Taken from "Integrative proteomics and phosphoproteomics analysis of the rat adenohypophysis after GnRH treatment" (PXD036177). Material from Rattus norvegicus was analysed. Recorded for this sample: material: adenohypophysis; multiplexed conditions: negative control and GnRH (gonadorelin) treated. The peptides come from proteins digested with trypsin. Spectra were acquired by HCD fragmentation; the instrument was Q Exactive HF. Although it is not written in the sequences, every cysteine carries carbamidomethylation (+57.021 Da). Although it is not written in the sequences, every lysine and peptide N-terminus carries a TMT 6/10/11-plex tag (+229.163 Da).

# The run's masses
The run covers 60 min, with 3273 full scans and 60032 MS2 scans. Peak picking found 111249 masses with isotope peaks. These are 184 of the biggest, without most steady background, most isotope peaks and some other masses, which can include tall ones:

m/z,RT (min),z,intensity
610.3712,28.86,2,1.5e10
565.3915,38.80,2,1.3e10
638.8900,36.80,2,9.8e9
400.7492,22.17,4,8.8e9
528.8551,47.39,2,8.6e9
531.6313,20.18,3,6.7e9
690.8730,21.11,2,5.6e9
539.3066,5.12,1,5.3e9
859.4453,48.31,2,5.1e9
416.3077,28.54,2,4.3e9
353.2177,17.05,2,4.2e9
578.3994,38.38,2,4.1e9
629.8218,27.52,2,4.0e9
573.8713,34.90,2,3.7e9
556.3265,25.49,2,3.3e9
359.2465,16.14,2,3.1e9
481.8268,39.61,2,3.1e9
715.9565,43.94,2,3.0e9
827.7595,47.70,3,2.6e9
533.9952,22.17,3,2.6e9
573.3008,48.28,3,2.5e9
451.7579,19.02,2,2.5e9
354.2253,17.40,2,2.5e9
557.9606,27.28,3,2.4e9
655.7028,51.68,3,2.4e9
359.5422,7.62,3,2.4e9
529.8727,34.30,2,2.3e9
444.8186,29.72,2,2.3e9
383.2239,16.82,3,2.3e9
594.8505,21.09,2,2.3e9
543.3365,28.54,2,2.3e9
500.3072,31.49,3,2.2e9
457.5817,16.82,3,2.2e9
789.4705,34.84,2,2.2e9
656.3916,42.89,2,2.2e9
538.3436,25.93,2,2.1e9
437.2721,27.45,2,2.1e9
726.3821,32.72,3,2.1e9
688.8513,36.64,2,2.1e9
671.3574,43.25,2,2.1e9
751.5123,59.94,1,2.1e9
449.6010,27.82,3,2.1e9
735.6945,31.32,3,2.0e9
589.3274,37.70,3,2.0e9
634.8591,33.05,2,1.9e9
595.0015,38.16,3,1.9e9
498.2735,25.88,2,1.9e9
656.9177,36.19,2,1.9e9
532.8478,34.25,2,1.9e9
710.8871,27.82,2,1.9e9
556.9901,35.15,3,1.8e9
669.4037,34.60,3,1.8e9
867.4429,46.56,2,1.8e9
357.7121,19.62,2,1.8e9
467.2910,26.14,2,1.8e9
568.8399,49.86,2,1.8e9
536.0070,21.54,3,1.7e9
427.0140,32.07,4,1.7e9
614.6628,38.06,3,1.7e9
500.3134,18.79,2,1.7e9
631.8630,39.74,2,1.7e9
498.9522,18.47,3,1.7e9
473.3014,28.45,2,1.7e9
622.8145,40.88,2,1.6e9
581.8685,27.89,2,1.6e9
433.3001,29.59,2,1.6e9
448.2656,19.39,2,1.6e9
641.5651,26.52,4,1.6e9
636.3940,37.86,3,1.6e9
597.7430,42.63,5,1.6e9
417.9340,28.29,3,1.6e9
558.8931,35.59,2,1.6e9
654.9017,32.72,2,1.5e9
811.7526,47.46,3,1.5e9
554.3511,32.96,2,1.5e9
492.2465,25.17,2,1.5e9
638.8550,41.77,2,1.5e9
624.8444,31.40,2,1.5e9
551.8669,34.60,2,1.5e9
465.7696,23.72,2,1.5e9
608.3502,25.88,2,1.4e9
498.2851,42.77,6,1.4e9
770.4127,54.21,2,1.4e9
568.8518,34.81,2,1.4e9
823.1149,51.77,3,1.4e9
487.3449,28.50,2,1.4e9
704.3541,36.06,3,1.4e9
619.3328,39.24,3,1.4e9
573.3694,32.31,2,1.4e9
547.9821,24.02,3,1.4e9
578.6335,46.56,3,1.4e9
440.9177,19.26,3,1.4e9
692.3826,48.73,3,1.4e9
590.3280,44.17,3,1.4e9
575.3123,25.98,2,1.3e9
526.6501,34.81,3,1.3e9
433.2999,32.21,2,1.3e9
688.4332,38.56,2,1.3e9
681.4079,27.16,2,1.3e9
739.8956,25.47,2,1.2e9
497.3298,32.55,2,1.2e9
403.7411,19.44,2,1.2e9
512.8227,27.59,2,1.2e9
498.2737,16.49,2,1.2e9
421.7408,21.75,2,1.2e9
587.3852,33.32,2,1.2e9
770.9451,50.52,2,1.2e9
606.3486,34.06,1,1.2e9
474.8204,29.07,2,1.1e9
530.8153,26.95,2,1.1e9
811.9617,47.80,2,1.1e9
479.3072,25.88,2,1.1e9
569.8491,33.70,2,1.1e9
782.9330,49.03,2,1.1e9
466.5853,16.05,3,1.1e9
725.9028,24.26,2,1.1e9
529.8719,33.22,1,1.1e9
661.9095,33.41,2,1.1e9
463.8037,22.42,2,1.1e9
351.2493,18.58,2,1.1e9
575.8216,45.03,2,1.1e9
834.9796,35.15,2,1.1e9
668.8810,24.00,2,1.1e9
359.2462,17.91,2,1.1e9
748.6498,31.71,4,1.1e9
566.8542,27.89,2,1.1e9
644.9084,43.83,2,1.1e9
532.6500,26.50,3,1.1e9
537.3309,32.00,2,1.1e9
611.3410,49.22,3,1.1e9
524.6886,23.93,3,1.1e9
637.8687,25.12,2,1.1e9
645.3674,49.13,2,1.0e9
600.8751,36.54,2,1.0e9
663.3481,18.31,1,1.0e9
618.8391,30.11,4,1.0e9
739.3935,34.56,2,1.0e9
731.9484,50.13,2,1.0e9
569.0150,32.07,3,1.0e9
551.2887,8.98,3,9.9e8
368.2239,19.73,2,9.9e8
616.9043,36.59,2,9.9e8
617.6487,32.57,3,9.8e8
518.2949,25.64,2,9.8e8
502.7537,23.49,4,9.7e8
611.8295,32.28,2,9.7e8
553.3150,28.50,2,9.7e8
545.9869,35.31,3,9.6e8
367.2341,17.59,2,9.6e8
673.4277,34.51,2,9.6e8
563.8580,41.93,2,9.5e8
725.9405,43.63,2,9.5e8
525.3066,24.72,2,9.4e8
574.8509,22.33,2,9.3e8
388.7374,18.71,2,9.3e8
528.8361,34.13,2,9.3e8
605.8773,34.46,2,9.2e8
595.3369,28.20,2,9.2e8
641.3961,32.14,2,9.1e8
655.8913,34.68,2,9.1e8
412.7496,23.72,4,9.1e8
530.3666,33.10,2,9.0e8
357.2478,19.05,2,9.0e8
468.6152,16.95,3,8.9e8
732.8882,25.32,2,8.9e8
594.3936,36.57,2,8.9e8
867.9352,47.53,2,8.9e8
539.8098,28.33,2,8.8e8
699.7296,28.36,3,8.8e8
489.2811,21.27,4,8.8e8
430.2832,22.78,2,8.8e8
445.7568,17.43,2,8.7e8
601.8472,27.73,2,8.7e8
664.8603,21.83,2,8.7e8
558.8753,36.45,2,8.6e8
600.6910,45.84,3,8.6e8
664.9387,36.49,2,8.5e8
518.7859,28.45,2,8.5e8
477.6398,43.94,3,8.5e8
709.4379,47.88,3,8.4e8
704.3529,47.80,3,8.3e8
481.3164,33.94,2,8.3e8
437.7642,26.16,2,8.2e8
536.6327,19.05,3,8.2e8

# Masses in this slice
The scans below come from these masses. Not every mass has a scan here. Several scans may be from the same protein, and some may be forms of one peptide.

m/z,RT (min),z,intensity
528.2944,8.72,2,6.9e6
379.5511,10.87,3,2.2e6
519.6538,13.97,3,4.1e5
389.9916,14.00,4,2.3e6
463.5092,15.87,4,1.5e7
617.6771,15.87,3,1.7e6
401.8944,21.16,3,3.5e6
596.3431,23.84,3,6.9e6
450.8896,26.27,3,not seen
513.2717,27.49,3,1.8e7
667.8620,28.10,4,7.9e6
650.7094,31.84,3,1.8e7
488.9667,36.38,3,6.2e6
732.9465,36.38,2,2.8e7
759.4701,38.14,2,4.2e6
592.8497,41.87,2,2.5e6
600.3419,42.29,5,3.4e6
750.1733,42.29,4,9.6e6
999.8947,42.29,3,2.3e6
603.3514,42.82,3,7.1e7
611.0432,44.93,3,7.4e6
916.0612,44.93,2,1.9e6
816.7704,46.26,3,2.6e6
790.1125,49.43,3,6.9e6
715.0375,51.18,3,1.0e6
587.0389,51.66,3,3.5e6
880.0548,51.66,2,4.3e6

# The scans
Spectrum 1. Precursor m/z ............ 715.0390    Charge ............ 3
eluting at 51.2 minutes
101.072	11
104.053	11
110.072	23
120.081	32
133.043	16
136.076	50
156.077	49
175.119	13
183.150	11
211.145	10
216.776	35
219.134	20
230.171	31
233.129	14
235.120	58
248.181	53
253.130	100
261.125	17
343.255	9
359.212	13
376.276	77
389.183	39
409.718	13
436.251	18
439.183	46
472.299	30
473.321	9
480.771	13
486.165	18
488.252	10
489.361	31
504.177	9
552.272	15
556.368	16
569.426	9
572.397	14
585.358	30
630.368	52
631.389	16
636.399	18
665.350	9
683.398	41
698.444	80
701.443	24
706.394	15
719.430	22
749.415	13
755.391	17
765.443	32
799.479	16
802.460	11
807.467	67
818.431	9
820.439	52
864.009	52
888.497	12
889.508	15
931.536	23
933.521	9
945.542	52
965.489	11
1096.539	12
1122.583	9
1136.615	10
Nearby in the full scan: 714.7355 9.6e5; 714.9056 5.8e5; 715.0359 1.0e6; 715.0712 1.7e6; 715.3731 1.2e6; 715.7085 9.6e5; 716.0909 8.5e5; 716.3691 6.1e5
Best match: no reliable match

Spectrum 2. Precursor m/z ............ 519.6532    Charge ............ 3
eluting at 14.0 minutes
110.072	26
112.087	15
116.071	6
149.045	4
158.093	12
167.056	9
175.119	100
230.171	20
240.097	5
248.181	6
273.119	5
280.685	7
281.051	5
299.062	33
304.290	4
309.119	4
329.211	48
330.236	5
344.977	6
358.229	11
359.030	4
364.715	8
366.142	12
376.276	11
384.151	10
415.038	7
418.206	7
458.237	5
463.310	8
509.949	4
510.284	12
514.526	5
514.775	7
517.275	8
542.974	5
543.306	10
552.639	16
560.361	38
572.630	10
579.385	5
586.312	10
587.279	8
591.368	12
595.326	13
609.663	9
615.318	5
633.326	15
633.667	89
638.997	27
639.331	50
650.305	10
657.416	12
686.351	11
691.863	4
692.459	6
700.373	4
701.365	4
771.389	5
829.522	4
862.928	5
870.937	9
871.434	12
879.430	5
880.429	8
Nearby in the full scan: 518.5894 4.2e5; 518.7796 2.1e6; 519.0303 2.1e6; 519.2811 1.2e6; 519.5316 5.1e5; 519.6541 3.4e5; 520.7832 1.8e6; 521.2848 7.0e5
Best match: IHVLHHGTGK
Match confidence: 90%
Lower-ranked matches: nothing close
Explained peaks: 110.072 [imm(H)], 230.171 [cleaved tag], 364.715 [y5(2+)], 376.276 [y1], 579.385 [b3], 591.368 [y4], 692.459 [b4], 829.522 [b5]

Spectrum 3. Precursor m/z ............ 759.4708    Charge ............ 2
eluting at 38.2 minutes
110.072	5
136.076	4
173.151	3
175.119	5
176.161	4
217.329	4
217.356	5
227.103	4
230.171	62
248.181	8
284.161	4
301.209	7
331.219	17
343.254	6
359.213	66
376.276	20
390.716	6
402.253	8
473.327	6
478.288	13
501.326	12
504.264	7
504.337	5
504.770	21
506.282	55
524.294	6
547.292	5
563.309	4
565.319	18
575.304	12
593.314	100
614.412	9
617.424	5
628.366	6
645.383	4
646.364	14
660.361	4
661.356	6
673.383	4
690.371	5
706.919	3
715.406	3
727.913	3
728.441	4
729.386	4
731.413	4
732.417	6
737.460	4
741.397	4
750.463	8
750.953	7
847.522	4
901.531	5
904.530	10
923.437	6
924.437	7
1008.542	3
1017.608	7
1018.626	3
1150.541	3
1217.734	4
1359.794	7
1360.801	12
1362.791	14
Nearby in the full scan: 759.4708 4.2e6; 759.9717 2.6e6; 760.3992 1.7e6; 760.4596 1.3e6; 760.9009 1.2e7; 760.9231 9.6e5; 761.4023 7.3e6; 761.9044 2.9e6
Best match: ATVLGTELQK
Match confidence: 99%
Lower-ranked matches: nothing close
Explained peaks: 230.171 [cleaved tag], 301.209 [b1], 376.276 [y1], 402.253 [b2], 473.327 [a3], 501.326 [b3], 504.337 [y2], 614.412 [b4], 617.424 [y3], 728.441 [y4-H2O], 750.463 [precursor-H2O(2+)], 750.953 [precursor-NH3(2+)], 847.522 [y5], 901.531 [b7], 904.530 [y6], 1017.608 [y7], 1217.734 [y9]

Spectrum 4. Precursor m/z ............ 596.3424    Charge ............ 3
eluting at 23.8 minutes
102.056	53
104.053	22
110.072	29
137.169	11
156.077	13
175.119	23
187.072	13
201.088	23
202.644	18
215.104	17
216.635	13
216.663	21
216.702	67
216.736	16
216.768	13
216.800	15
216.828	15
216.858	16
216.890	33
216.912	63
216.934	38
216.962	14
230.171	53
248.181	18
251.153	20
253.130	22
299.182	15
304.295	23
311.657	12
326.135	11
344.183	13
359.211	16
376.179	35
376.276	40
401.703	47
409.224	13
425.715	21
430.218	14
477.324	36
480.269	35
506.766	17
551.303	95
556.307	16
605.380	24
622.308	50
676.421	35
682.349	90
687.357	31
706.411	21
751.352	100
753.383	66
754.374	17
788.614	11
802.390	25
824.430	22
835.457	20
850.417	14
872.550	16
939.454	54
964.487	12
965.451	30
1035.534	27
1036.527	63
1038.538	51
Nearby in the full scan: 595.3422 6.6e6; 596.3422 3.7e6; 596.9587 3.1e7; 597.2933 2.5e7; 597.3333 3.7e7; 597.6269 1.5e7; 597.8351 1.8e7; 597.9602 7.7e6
Best match: RN[Deamidated]GEDIPVAQTK
Match confidence: 98%
Lower-ranked matches: nothing close
Explained peaks: 102.056 [imm(E)], 230.171 [cleaved tag], 251.153 [b2(2+)], 344.183 [b4(2+)], 376.276 [y1], 401.703 [b5(2+)], 477.324 [y2], 506.766 [b7(2+)], 556.307 [b8(2+)], 605.380 [y3], 676.421 [y4], 687.357 [b4], 802.390 [b5], 872.550 [y6]

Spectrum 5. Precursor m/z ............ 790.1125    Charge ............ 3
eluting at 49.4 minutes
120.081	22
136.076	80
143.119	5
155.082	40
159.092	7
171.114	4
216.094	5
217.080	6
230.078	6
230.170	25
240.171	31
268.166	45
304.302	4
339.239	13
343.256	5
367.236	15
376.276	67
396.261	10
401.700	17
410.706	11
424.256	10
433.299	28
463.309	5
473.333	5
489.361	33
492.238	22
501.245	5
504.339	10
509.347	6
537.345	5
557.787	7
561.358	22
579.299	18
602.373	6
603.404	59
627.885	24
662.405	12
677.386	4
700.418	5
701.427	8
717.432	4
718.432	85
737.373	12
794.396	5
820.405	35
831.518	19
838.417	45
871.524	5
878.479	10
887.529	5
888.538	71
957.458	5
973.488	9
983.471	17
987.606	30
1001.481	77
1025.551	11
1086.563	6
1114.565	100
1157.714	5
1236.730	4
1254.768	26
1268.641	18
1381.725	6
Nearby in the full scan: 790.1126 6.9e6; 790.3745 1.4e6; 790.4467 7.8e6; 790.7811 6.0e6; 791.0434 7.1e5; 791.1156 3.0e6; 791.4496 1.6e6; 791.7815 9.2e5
Best match: AYDGTTYLPGIVGLN[Deamidated]NIK
Match confidence: 98%
Lower-ranked matches: nothing close
Explained peaks: 136.076 [imm(Y)], 143.119 [internal-GI-CO], 155.082 [internal-PG], 171.114 [internal-GI], 230.078 [internal-N[Deamidated]N], 230.170 [cleaved tag], 268.166 [internal-LPG], 367.236 [internal-PGIV], 376.276 [y1], 424.256 [internal-PGIVG], 489.361 [y2], 537.345 [internal-PGIVGL], 579.299 [b3], 603.404 [y3], 627.885 [y10(2+)], 700.418 [y4-H2O], 718.432 [y4], 737.373 [b5], 820.405 [b6-H2O], 831.518 [y5], 838.417 [b6], 888.538 [y6], 973.488 [a7], 983.471 [b7-H2O], 987.606 [y7], 1001.481 [b7], 1025.551 [y17-H2O(2+)], 1086.563 [a8], 1114.565 [b8], 1157.714 [y9], 1254.768 [y10], 1268.641 [b10], 1381.725 [b11]

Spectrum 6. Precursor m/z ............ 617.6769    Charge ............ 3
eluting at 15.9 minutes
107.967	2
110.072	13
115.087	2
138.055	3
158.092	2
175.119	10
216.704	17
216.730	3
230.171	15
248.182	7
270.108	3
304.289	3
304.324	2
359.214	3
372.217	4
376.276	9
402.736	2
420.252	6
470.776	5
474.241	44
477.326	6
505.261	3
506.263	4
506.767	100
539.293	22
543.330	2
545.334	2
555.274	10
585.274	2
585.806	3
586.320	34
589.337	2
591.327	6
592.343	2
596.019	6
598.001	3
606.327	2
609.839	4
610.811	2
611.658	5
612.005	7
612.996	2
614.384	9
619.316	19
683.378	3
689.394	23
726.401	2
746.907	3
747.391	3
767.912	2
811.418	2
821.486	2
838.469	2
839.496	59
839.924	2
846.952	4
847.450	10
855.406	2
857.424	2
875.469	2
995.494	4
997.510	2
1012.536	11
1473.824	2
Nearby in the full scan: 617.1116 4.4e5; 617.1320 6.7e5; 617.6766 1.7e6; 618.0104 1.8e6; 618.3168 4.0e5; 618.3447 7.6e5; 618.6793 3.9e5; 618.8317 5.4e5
Best match: EDIRPGDPQHTK
Match confidence: 99%
Lower-ranked matches: nothing close
Explained peaks: 110.072 [imm(H)], 230.171 [cleaved tag], 270.108 [internal-PGD], 359.214 [b1], 372.217 [b4(2+)], 376.276 [y1], 420.252 [y5(2+)], 474.241 [b2], 477.326 [y2], 506.767 [b7(2+)], 610.811 [b9-NH3(2+)], 612.005 [precursor-NH3(3+)], 614.384 [y3], 689.394 [y10(2+)], 726.401 [b4-NH3], 746.907 [y11(2+)], 821.486 [y5-H2O], 839.496 [y5], 995.494 [b7-NH3], 1012.536 [b7]

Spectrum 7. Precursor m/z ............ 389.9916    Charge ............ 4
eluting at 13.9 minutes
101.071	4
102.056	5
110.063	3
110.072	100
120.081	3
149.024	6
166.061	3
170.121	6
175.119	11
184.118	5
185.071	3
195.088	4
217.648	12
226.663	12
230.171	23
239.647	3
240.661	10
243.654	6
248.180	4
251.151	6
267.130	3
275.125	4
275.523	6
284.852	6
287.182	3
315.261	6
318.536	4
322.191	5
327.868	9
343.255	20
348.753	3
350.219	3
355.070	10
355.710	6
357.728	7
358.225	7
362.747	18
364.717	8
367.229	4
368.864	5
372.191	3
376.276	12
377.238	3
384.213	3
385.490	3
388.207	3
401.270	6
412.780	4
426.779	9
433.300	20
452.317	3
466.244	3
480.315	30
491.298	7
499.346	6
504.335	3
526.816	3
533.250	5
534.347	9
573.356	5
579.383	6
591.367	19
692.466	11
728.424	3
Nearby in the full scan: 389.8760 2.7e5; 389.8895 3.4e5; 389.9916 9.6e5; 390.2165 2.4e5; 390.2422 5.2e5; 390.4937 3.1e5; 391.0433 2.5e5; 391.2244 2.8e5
Same neutral mass as scan 2, at another charge and at about the same time. The peaks in common include that scan's b3, b4, y1, y4 and y5(2+).
Best match: IHVLHHGTGK
Match confidence: 99%
Lower-ranked matches: nothing close
Explained peaks: 110.072 [imm(H)], 195.088 [internal-HG], 230.171 [cleaved tag], 240.661 [b2(2+)], 251.151 [internal-LH], 275.125 [internal-HH], 287.182 [y4-H2O(2+)], 315.261 [a1], 343.255 [b1], 350.219 [internal-HVL], 355.710 [y5-H2O(2+)], 364.717 [y5(2+)], 376.276 [y1], 385.490 [precursor-H2O(4+)], 388.207 [internal-LHH], 433.300 [y2], 452.317 [a2], 480.315 [b2], 534.347 [y3], 573.356 [y4-H2O], 579.383 [b3], 591.367 [y4], 692.466 [b4], 728.424 [y5]

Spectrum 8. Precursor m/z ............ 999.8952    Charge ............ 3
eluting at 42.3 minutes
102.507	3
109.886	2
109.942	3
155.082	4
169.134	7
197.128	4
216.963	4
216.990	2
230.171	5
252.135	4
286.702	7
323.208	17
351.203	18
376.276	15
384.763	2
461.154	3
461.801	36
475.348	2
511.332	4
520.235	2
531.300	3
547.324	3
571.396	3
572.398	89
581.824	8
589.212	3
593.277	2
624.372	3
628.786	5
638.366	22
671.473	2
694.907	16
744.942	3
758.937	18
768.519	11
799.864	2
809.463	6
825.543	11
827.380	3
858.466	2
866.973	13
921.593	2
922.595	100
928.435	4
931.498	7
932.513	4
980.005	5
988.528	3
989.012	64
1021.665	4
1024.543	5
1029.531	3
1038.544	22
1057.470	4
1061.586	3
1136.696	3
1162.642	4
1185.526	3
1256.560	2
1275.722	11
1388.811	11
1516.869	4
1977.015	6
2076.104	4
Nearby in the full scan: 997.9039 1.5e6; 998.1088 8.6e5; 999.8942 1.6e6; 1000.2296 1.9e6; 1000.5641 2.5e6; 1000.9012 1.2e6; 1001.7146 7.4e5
Best match: KESEETIIQTDEDVPGPVPVK
Match confidence: 99%
Lower-ranked matches: nothing close
Explained peaks: 155.082 [internal-PG], 169.134 [internal-VP-CO], 197.128 [internal-VP], 230.171 [cleaved tag], 252.135 [internal-PGP], 286.702 [y3(2+)], 351.203 [internal-VPGP], 376.276 [y1], 384.763 [y5(2+)], 461.154 [internal-TDED], 461.801 [y7(2+)], 475.348 [y2], 511.332 [y8(2+)], 531.300 [b5(2+)], 547.324 [internal-PGPVPV], 572.398 [y3], 581.824 [b6(2+)], 624.372 [y10-H2O(2+)], 638.366 [b7(2+)], 671.473 [y4], 694.907 [b8(2+)], 758.937 [b9(2+)], 768.519 [y5], 809.463 [b10(2+)], 825.543 [y6], 858.466 [b11-NH3(2+)], 866.973 [b11(2+)], 922.595 [y7], 931.498 [b12(2+)], 980.005 [b13-H2O(2+)], 989.012 [b13(2+)], 1021.665 [y8], 1029.531 [b14-H2O(2+)], 1038.544 [b14(2+)], 1061.586 [b5], 1136.696 [y9], 1162.642 [b6], 1275.722 [b7], 1388.811 [b8], 1516.869 [b9], 1977.015 [b13], 2076.104 [b14]

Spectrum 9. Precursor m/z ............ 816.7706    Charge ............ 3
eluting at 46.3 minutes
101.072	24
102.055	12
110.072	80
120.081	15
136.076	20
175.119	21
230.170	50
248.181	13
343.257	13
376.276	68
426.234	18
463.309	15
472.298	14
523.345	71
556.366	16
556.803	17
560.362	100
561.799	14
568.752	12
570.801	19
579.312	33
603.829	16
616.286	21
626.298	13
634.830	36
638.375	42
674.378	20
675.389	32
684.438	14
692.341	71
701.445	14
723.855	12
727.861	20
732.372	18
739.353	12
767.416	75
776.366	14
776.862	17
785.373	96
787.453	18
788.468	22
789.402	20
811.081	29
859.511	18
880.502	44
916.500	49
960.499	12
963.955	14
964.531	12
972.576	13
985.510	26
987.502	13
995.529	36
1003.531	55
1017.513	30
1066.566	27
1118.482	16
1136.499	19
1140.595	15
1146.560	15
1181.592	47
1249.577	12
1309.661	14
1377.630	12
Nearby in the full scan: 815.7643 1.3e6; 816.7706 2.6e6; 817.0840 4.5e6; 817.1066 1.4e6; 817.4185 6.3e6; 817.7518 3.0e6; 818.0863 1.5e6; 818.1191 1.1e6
Best match: TEGSGASDDSLQVLALDPSK
Match confidence: 99%
Lower-ranked matches: nothing close
Explained peaks: 101.072 [imm(Q)], 102.055 [imm(E)], 230.170 [cleaved tag], 376.276 [y1], 463.309 [y2], 560.362 [y3], 675.389 [y4], 732.372 [b6], 788.468 [y5], 859.511 [y6], 1118.482 [b10-H2O], 1136.499 [b10], 1249.577 [b11], 1377.630 [b12]

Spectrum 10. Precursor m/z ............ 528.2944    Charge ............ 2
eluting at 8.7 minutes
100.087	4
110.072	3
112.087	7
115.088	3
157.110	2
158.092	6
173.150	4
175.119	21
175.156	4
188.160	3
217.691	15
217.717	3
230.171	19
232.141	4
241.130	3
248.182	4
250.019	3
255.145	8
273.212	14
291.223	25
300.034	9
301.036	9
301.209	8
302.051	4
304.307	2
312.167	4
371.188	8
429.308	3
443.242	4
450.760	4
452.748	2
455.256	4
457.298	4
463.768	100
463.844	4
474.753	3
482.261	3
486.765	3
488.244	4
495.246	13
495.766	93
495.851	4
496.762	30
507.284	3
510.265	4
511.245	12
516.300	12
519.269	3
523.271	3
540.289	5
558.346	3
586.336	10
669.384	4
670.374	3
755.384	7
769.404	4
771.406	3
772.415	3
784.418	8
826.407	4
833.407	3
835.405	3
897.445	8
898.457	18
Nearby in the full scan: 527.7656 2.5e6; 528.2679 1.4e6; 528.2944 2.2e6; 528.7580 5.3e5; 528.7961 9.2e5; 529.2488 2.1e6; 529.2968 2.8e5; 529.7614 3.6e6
Best match: ASGAPGGGPR
Match confidence: 99%
Lower-ranked matches: nothing close
Explained peaks: 112.087 [imm(R-NH3)], 157.110 [y1-H2O], 158.092 [y1-NH3], 175.119 [y1], 230.171 [cleaved tag], 255.145 [y2-NH3], 273.212 [a1], 301.209 [b1], 312.167 [y3-NH3], 443.242 [y5], 516.300 [b4], 540.289 [y6], 670.374 [b6], 755.384 [y9], 784.418 [b8]

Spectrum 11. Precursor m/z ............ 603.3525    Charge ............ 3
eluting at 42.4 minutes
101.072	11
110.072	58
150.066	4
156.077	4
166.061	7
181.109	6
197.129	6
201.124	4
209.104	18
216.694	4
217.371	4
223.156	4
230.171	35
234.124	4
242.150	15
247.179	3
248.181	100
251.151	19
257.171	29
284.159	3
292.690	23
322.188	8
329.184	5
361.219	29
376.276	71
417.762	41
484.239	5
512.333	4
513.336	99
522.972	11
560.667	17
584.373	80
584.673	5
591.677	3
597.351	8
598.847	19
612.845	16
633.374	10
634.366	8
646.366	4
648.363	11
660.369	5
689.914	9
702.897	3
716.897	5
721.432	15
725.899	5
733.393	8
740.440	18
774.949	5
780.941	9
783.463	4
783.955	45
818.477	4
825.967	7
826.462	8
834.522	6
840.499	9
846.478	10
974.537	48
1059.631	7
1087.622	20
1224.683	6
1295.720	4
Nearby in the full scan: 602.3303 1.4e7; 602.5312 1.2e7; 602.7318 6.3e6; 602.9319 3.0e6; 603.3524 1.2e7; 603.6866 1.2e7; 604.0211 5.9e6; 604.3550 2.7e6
Best match: STAYSALTSIAHK
Match confidence: 75%
Lower-ranked matches: nothing close
Explained peaks: 110.072 [imm(H)], 230.171 [cleaved tag], 257.171 [y2(2+)], 292.690 [y3(2+)], 322.188 [internal-IAH], 376.276 [y1], 513.336 [y2], 584.373 [y3], 597.351 [precursor-H2O(3+)]

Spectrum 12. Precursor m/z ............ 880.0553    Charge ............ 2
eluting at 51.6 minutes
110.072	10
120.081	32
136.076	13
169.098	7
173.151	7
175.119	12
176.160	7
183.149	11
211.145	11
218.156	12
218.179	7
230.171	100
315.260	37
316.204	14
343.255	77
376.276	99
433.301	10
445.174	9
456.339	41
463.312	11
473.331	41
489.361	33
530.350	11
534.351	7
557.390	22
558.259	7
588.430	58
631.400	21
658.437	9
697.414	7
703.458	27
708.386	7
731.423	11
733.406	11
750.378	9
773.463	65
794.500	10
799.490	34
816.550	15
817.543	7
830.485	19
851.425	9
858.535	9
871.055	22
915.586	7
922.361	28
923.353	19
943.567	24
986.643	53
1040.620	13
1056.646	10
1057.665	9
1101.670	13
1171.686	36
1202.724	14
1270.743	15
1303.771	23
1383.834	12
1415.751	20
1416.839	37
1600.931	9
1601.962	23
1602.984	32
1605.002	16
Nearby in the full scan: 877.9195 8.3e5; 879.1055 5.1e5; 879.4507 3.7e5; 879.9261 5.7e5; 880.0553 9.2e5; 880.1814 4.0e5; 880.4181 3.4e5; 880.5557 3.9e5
Best match: ILTTDGLIDVIK
Match confidence: 99%
Lower-ranked matches: nothing close
Explained peaks: 230.171 [cleaved tag], 315.260 [a1], 343.255 [b1], 376.276 [y1], 456.339 [b2], 489.361 [y2], 557.390 [b3], 588.430 [y3], 658.437 [b4], 703.458 [y4], 773.463 [b5], 830.485 [b6], 871.055 [precursor-H2O(2+)], 943.567 [b7], 986.643 [y7], 1056.646 [b8], 1101.670 [y8], 1171.686 [b9], 1202.724 [y9], 1270.743 [b10], 1303.771 [y10], 1383.834 [b11]

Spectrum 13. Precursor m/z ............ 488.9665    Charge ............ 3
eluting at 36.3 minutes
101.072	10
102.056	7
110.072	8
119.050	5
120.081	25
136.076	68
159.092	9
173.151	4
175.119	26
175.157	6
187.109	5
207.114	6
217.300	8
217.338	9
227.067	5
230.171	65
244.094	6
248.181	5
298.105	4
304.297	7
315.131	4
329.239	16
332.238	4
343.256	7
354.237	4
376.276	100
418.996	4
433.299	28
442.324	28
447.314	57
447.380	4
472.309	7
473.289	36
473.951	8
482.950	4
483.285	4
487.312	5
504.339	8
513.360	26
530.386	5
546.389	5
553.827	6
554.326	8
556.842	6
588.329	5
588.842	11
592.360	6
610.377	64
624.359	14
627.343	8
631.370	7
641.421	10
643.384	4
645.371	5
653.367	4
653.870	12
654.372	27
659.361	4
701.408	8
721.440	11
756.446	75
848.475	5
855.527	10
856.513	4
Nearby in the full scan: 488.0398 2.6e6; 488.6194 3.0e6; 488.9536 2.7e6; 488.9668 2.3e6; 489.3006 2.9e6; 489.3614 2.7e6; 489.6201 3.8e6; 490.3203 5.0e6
Best match: VLAQDVYAK
Match confidence: 99%
Lower-ranked matches: nothing close
Explained peaks: 101.072 [imm(Q)], 136.076 [imm(Y)], 230.171 [cleaved tag], 244.094 [internal-QD], 315.131 [internal-AQD], 329.239 [b1], 376.276 [y1], 442.324 [b2], 447.314 [y2], 513.360 [b3], 610.377 [y3], 641.421 [b4], 756.446 [b5]

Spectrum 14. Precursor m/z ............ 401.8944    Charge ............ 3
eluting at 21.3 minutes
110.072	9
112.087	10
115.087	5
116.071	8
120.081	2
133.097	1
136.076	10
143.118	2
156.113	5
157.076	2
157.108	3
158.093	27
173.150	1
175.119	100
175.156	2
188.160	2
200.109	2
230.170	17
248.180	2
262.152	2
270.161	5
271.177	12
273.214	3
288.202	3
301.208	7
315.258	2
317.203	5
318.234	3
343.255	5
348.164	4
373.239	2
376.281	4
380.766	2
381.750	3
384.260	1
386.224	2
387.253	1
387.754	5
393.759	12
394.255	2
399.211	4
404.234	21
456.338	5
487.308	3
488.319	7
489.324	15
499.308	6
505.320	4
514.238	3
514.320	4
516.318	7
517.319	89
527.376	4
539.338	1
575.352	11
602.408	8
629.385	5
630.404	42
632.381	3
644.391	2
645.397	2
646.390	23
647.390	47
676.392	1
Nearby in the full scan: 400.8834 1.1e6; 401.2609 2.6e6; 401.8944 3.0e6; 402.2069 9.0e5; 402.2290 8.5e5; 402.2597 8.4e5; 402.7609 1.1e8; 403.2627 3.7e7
Best match: IIAYDHSR
Match confidence: 90%
Lower-ranked matches: ILAYDHSR, 5%
Explained peaks, assuming the first: 110.072 [imm(H)], 112.087 [imm(R-NH3)], 136.076 [imm(Y)], 157.108 [y1-H2O], 158.093 [y1-NH3], 175.119 [y1], 200.109 [y3(2+)], 230.170 [cleaved tag], 262.152 [y2], 315.258 [a1], 343.255 [b1], 399.211 [y3], 456.338 [b2], 514.238 [y4], 527.376 [b3]

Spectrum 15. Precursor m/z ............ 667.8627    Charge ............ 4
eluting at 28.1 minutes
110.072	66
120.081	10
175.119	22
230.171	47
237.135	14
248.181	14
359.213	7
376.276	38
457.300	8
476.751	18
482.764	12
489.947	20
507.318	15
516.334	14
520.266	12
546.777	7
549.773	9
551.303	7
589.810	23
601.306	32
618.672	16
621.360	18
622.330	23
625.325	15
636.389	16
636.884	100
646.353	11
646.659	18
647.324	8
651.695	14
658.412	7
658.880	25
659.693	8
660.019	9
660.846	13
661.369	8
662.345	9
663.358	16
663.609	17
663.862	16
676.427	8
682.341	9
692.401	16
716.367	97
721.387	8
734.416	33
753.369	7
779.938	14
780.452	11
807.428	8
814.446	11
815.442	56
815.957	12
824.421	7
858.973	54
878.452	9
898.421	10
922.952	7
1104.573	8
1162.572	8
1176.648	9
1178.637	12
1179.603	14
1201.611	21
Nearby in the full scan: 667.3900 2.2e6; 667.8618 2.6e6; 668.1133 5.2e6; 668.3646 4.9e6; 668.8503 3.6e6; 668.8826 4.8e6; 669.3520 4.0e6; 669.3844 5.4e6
Best match: ELEDVHSAKPPEADANMK
Match confidence: 99%
Lower-ranked matches: nothing close
Explained peaks: 110.072 [imm(H)], 230.171 [cleaved tag], 237.135 [internal-VH], 359.213 [b1], 376.276 [y1], 476.751 [b6(2+)], 489.947 [b9(3+)], 507.318 [y2], 516.334 [internal-SAK], 520.266 [b7(2+)], 546.777 [b8-H2O(2+)], 601.306 [y9(2+)], 618.672 [y13(3+)], 621.360 [y3], 651.695 [y14(3+)], 663.358 [precursor-H2O(4+)], 663.609 [precursor-NH3(4+)], 663.862 [precursor-NH3(4+) 13C], 692.401 [y4], 716.367 [b4], 734.416 [b9(2+)], 779.938 [y10(2+)], 807.428 [y5], 815.442 [b5], 858.973 [y12(2+)], 1201.611 [y9]

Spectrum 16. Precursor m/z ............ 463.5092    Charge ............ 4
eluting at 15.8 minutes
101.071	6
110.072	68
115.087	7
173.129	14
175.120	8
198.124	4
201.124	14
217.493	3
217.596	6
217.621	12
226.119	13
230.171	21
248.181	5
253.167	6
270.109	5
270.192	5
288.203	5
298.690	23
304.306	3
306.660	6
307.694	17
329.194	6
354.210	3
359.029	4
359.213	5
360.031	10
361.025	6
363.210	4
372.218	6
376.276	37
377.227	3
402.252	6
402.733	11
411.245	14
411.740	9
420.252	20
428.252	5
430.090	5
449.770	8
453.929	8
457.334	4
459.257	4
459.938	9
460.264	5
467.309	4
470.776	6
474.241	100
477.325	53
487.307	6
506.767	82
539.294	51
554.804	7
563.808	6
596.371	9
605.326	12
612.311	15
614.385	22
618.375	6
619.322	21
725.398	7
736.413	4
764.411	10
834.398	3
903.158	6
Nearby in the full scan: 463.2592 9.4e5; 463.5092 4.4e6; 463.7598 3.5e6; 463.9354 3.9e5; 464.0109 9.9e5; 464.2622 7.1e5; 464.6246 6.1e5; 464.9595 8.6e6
The same neutral mass as scan 6, in a different charge state and at about the same time. Recurring here: that scan's b1, b2, b4(2+), b7(2+), y1, y2, y3 and y5(2+).
Best match: EDIRPGDPQHTK
Match confidence: 99%
Lower-ranked matches: nothing close
Explained peaks: 101.071 [imm(Q)], 110.072 [imm(H)], 198.124 [internal-PQ-CO], 226.119 [internal-PQ], 230.171 [cleaved tag], 270.109 [internal-PGD], 270.192 [internal-IR], 298.690 [y3-H2O(2+)], 307.694 [y3(2+)], 359.213 [b1], 363.210 [b4-H2O(2+)], 372.218 [b4(2+)], 376.276 [y1], 411.245 [y5-H2O(2+)], 411.740 [b5-H2O(2+)], 420.252 [y5(2+)], 459.257 [precursor-NH3(4+)], 459.938 [y10(3+)], 474.241 [b2], 477.325 [y2], 506.767 [b7(2+)], 554.804 [y8(2+)], 596.371 [y3-H2O], 614.385 [y3], 619.322 [b9(2+)]

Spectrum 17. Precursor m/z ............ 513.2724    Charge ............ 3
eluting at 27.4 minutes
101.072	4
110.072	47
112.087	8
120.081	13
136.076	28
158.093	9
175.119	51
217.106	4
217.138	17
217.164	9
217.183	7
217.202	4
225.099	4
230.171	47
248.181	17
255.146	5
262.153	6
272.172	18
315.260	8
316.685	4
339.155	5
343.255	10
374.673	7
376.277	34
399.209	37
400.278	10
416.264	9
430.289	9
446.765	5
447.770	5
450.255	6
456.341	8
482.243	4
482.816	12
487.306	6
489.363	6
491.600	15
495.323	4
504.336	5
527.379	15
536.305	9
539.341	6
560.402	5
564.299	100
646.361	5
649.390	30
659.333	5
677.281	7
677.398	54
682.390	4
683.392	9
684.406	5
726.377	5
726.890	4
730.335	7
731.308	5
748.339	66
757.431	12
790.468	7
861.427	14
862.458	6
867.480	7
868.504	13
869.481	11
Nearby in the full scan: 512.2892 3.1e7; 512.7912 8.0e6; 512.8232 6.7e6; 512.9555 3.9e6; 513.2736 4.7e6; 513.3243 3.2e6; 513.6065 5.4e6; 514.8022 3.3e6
Compared with scan 14, this peptide measures about 334.13 Da heavier. The peaks in common include scan 14's y1, y2 and y3. Moved by the same mass: that scan's b2 to 790.468 (b5 here).
Best match: YGNIIAYDHSR
Match confidence: 99%
Lower-ranked matches: nothing close
Explained peaks: 110.072 [imm(H)], 112.087 [imm(R-NH3)], 136.076 [imm(Y)], 158.093 [y1-NH3], 175.119 [y1], 225.099 [internal-HS], 230.171 [cleaved tag], 262.153 [y2], 339.155 [y5(2+)], 374.673 [y6(2+)], 399.209 [y3], 450.255 [b2], 536.305 [a3], 564.299 [b3], 730.335 [y6-H2O], 731.308 [y6-NH3], 748.339 [y6], 790.468 [b5], 861.427 [y7]

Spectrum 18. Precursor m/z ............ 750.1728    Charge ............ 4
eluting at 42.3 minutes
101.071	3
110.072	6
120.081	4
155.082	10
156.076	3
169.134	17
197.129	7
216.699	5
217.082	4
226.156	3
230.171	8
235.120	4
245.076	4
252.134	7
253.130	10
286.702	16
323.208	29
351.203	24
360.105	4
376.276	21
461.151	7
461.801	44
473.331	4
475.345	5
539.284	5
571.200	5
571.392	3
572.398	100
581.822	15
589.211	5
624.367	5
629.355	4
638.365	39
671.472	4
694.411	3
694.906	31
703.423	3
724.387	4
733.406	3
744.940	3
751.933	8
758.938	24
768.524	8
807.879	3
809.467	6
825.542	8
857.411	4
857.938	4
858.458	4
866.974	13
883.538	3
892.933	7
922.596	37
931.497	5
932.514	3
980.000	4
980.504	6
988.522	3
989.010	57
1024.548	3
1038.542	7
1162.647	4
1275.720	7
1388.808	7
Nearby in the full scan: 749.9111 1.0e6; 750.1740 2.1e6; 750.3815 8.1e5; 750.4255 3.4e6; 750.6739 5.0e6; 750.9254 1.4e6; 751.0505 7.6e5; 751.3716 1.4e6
Same neutral mass as scan 8, at another charge and at about the same time. Recurring here: scan 8's y2, y3, y3(2+), y4, y5, y6, y7 and y7(2+).
Best match: KESEETIIQTDEDVPGPVPVK
Match confidence: 99%
Lower-ranked matches: nothing close
Explained peaks: 101.071 [imm(Q)], 155.082 [internal-PG], 169.134 [internal-VP-CO], 197.129 [internal-VP], 217.082 [internal-ES], 230.171 [cleaved tag], 245.076 [internal-DE], 252.134 [internal-PGP], 286.702 [y3(2+)], 351.203 [internal-VPGP], 360.105 [internal-DED], 376.276 [y1], 461.151 [internal-TDED], 461.801 [y7(2+)], 475.345 [y2], 572.398 [y3], 581.822 [b6(2+)], 624.367 [y10-H2O(2+)], 629.355 [b7-H2O(2+)], 638.365 [b7(2+)], 671.472 [y4], 694.906 [b8(2+)], 758.938 [b9(2+)], 768.524 [y5], 809.467 [b10(2+)], 825.542 [y6], 858.458 [b11-NH3(2+)], 866.974 [b11(2+)], 922.596 [y7], 931.497 [b12(2+)], 980.000 [b13-H2O(2+)], 980.504 [b13-NH3(2+)], 989.010 [b13(2+)], 1038.542 [b14(2+)], 1162.647 [b6], 1275.720 [b7], 1388.808 [b8]

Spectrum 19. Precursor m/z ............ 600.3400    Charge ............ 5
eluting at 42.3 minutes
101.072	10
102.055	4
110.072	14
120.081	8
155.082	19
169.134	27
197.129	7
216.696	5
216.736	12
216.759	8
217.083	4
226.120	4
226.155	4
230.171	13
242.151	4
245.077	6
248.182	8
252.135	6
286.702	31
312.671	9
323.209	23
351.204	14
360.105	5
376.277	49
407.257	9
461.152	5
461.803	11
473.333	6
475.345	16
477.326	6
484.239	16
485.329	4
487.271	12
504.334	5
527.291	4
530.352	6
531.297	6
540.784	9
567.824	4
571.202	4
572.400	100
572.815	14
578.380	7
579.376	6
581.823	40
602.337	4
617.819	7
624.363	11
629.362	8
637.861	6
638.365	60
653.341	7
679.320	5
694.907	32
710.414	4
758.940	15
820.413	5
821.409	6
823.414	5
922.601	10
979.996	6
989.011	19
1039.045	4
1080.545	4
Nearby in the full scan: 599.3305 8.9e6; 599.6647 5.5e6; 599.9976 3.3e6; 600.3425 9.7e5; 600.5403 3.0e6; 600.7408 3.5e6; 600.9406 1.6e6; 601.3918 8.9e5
Same neutral mass as scan 8, at another charge and at about the same time. Shared peaks include scan 8's b9(2+), b13(2+), y1, y2, y3, y3(2+), y7 and y7(2+).
Best match: KESEETIIQTDEDVPGPVPVK
Match confidence: 99%
Lower-ranked matches: nothing close
Explained peaks: 101.072 [imm(Q)], 102.055 [imm(E)], 155.082 [internal-PG], 169.134 [internal-VP-CO], 197.129 [internal-VP], 217.083 [internal-ES], 230.171 [cleaved tag], 242.151 [internal-IQ], 245.077 [internal-DE], 252.135 [internal-PGP], 286.702 [y3(2+)], 351.204 [internal-VPGP], 360.105 [internal-DED], 376.277 [y1], 461.152 [internal-TDED], 461.803 [y7(2+)], 475.345 [y2], 531.297 [b5(2+)], 572.400 [y3], 572.815 [b6-H2O(2+)], 581.823 [b6(2+)], 624.363 [y10-H2O(2+)], 629.362 [b7-H2O(2+)], 638.365 [b7(2+)], 694.907 [b8(2+)], 758.940 [b9(2+)], 922.601 [y7], 979.996 [b13-H2O(2+)], 989.011 [b13(2+)]

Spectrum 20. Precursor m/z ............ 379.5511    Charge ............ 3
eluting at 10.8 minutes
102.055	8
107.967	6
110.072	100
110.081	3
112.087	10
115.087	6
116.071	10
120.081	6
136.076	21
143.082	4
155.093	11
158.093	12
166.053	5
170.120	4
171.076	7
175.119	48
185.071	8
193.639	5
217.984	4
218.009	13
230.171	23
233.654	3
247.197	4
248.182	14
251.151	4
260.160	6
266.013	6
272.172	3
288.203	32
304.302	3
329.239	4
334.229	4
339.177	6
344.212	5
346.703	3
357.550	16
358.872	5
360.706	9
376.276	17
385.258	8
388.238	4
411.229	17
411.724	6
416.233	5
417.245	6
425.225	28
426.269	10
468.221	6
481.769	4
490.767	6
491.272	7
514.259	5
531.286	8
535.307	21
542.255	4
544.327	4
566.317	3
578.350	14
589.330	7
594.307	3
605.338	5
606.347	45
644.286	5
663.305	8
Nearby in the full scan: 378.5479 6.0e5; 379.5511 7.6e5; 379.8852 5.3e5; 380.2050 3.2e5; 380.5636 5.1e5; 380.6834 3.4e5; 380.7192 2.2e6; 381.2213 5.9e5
Best match: RGYNEIR
Match confidence: 99%
Lower-ranked matches: nothing close
Explained peaks: 102.055 [imm(E)], 112.087 [imm(R-NH3)], 136.076 [imm(Y)], 158.093 [y1-NH3], 175.119 [y1], 193.639 [b1(2+)], 230.171 [cleaved tag], 288.203 [y2], 360.706 [b4(2+)], 417.245 [y3], 425.225 [b5(2+)], 426.269 [b2-NH3], 481.769 [b6(2+)], 514.259 [y4-NH3], 531.286 [y4], 578.350 [a3], 589.330 [b3-NH3], 606.347 [b3]

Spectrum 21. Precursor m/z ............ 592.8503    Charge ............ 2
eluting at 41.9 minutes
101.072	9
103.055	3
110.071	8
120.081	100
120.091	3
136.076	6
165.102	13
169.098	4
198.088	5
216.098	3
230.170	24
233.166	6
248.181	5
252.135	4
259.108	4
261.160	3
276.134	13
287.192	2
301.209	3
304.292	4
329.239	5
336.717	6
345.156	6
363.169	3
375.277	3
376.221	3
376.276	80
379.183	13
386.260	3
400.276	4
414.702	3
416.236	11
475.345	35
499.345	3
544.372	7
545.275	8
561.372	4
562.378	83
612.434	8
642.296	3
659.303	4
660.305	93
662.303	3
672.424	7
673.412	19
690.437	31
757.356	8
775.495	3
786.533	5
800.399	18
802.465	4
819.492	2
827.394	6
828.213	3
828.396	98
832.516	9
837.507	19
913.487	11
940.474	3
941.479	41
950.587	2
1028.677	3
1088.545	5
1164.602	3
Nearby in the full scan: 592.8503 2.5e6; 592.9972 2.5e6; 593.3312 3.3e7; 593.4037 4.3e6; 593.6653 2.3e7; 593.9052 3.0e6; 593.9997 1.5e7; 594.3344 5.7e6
Best match: no reliable match
A peptide near this m/z would explain some peaks: ADEDPALFQSVK [z=3] - 376.276 [y1], 416.236 [b2], 475.345 [y2], 545.275 [b3], 562.378 [y3], 660.305 [b4], 690.437 [y4], 757.356 [b5], 828.396 [b6], 837.507 [y5], 941.479 [b7], 950.587 [y6], 1088.545 [b8]

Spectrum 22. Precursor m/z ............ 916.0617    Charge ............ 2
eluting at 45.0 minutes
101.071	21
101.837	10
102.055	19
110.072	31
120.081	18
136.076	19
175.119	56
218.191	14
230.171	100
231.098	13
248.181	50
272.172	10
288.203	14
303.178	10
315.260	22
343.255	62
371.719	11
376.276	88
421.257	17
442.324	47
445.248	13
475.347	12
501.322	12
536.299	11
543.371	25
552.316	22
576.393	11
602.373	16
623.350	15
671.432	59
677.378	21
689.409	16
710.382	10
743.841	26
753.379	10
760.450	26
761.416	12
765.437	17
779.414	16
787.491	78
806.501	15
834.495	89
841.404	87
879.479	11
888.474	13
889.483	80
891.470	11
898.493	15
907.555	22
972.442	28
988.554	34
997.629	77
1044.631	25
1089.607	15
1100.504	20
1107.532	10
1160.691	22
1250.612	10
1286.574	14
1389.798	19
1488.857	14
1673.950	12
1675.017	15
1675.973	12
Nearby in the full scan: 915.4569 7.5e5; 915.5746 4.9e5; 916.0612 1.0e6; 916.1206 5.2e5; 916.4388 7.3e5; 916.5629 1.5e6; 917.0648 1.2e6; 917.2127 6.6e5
Best match: IVTQYPLPNTVK
Match confidence: 99%
Lower-ranked matches: nothing close
Explained peaks: 101.071 [imm(Q)], 136.076 [imm(Y)], 230.171 [cleaved tag], 315.260 [a1], 343.255 [b1], 376.276 [y1], 442.324 [b2], 475.347 [y2], 543.371 [b3], 576.393 [y3], 671.432 [b4], 787.491 [y5], 806.501 [a5], 834.495 [b5], 907.555 [precursor-NH3(2+)], 997.629 [y7], 1044.631 [b7], 1160.691 [y8], 1389.798 [y10], 1488.857 [y11]

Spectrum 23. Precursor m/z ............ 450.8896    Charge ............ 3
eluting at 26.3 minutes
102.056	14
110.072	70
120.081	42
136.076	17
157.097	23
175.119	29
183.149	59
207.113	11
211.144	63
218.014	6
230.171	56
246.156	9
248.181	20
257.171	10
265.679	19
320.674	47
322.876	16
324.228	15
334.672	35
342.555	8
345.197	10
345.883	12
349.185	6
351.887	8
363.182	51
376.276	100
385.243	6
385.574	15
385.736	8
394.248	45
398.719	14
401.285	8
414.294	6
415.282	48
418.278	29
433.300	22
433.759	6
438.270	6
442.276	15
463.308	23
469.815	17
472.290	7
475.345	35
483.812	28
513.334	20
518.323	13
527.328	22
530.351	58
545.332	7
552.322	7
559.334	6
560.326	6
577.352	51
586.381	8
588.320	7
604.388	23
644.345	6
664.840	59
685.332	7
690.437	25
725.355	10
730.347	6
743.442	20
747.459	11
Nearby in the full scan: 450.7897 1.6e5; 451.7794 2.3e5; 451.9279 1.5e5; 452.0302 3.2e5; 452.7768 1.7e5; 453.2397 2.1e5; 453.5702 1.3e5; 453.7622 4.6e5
Best match: unidentified

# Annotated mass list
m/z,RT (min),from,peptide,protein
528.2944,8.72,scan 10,ASGAPGGGPR,Elp4
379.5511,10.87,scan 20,RGYNEIR,Ptprk
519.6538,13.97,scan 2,IHVLHHGTGK,Usp39
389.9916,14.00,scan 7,IHVLHHGTGK,Usp39
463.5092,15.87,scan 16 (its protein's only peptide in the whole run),EDIRPGDPQHTK,Galnt10 (rests on one peptide)
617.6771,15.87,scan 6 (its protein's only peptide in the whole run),EDIRPGDPQHTK,Galnt10 (rests on one peptide)
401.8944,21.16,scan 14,IIAYDHSR,Ptprk
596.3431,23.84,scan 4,RN[Deamidated]GEDIPVAQTK,Ptprk
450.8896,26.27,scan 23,unlabelled,-
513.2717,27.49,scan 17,YGNIIAYDHSR,Ptprk
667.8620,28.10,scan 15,ELEDVHSAKPPEADANMK,Elp4
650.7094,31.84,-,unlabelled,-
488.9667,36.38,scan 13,VLAQDVYAK,Gphn
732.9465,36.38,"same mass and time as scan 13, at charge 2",VLAQDVYAK,Gphn
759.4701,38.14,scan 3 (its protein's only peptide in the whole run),ATVLGTELQK,Ccdc92b (rests on one peptide)
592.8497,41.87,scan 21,unlabelled,-
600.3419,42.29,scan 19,KESEETIIQTDEDVPGPVPVK,Ptprk
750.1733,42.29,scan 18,KESEETIIQTDEDVPGPVPVK,Ptprk
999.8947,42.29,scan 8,KESEETIIQTDEDVPGPVPVK,Ptprk
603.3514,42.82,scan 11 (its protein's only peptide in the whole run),STAYSALTSIAHK (uncertain),"Nubp2, if the peptide is right (rests on one peptide)"
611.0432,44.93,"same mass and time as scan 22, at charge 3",IVTQYPLPNTVK,Ptprk
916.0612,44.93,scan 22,IVTQYPLPNTVK,Ptprk
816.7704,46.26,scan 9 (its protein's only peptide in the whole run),TEGSGASDDSLQVLALDPSK,Adnp2 (rests on one peptide)
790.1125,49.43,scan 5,AYDGTTYLPGIVGLN[Deamidated]NIK,Usp39
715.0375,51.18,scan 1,unlabelled,-
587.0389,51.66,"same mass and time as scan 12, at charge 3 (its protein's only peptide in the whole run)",ILTTDGLIDVIK,Mrps21 (rests on one peptide)
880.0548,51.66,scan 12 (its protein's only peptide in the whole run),ILTTDGLIDVIK,Mrps21 (rests on one peptide)

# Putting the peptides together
- Scans 2, 5 and 7: 2 peptides of Ubiquitin carboxyl-terminal hydrolase 39 (Usp39, A6IAA2). These scans cover residues 213-230 and 515-524 of its 568 residues.
- Scans 4, 8, 14, 17, 18, 19, 20 and 22: 6 peptides of protein-tyrosine-phosphatase (Ptprk, A0ABK0LF19). These scans cover residues 232-243, 475-495, 956-966, 1078-1084 and 1291-1302 of its 1485 residues.
- Scans 10 and 15: 2 peptides of Elongator complex protein 4 (Elp4, F1M086). These scans cover residues 35-44 and 140-157 of its 423 residues.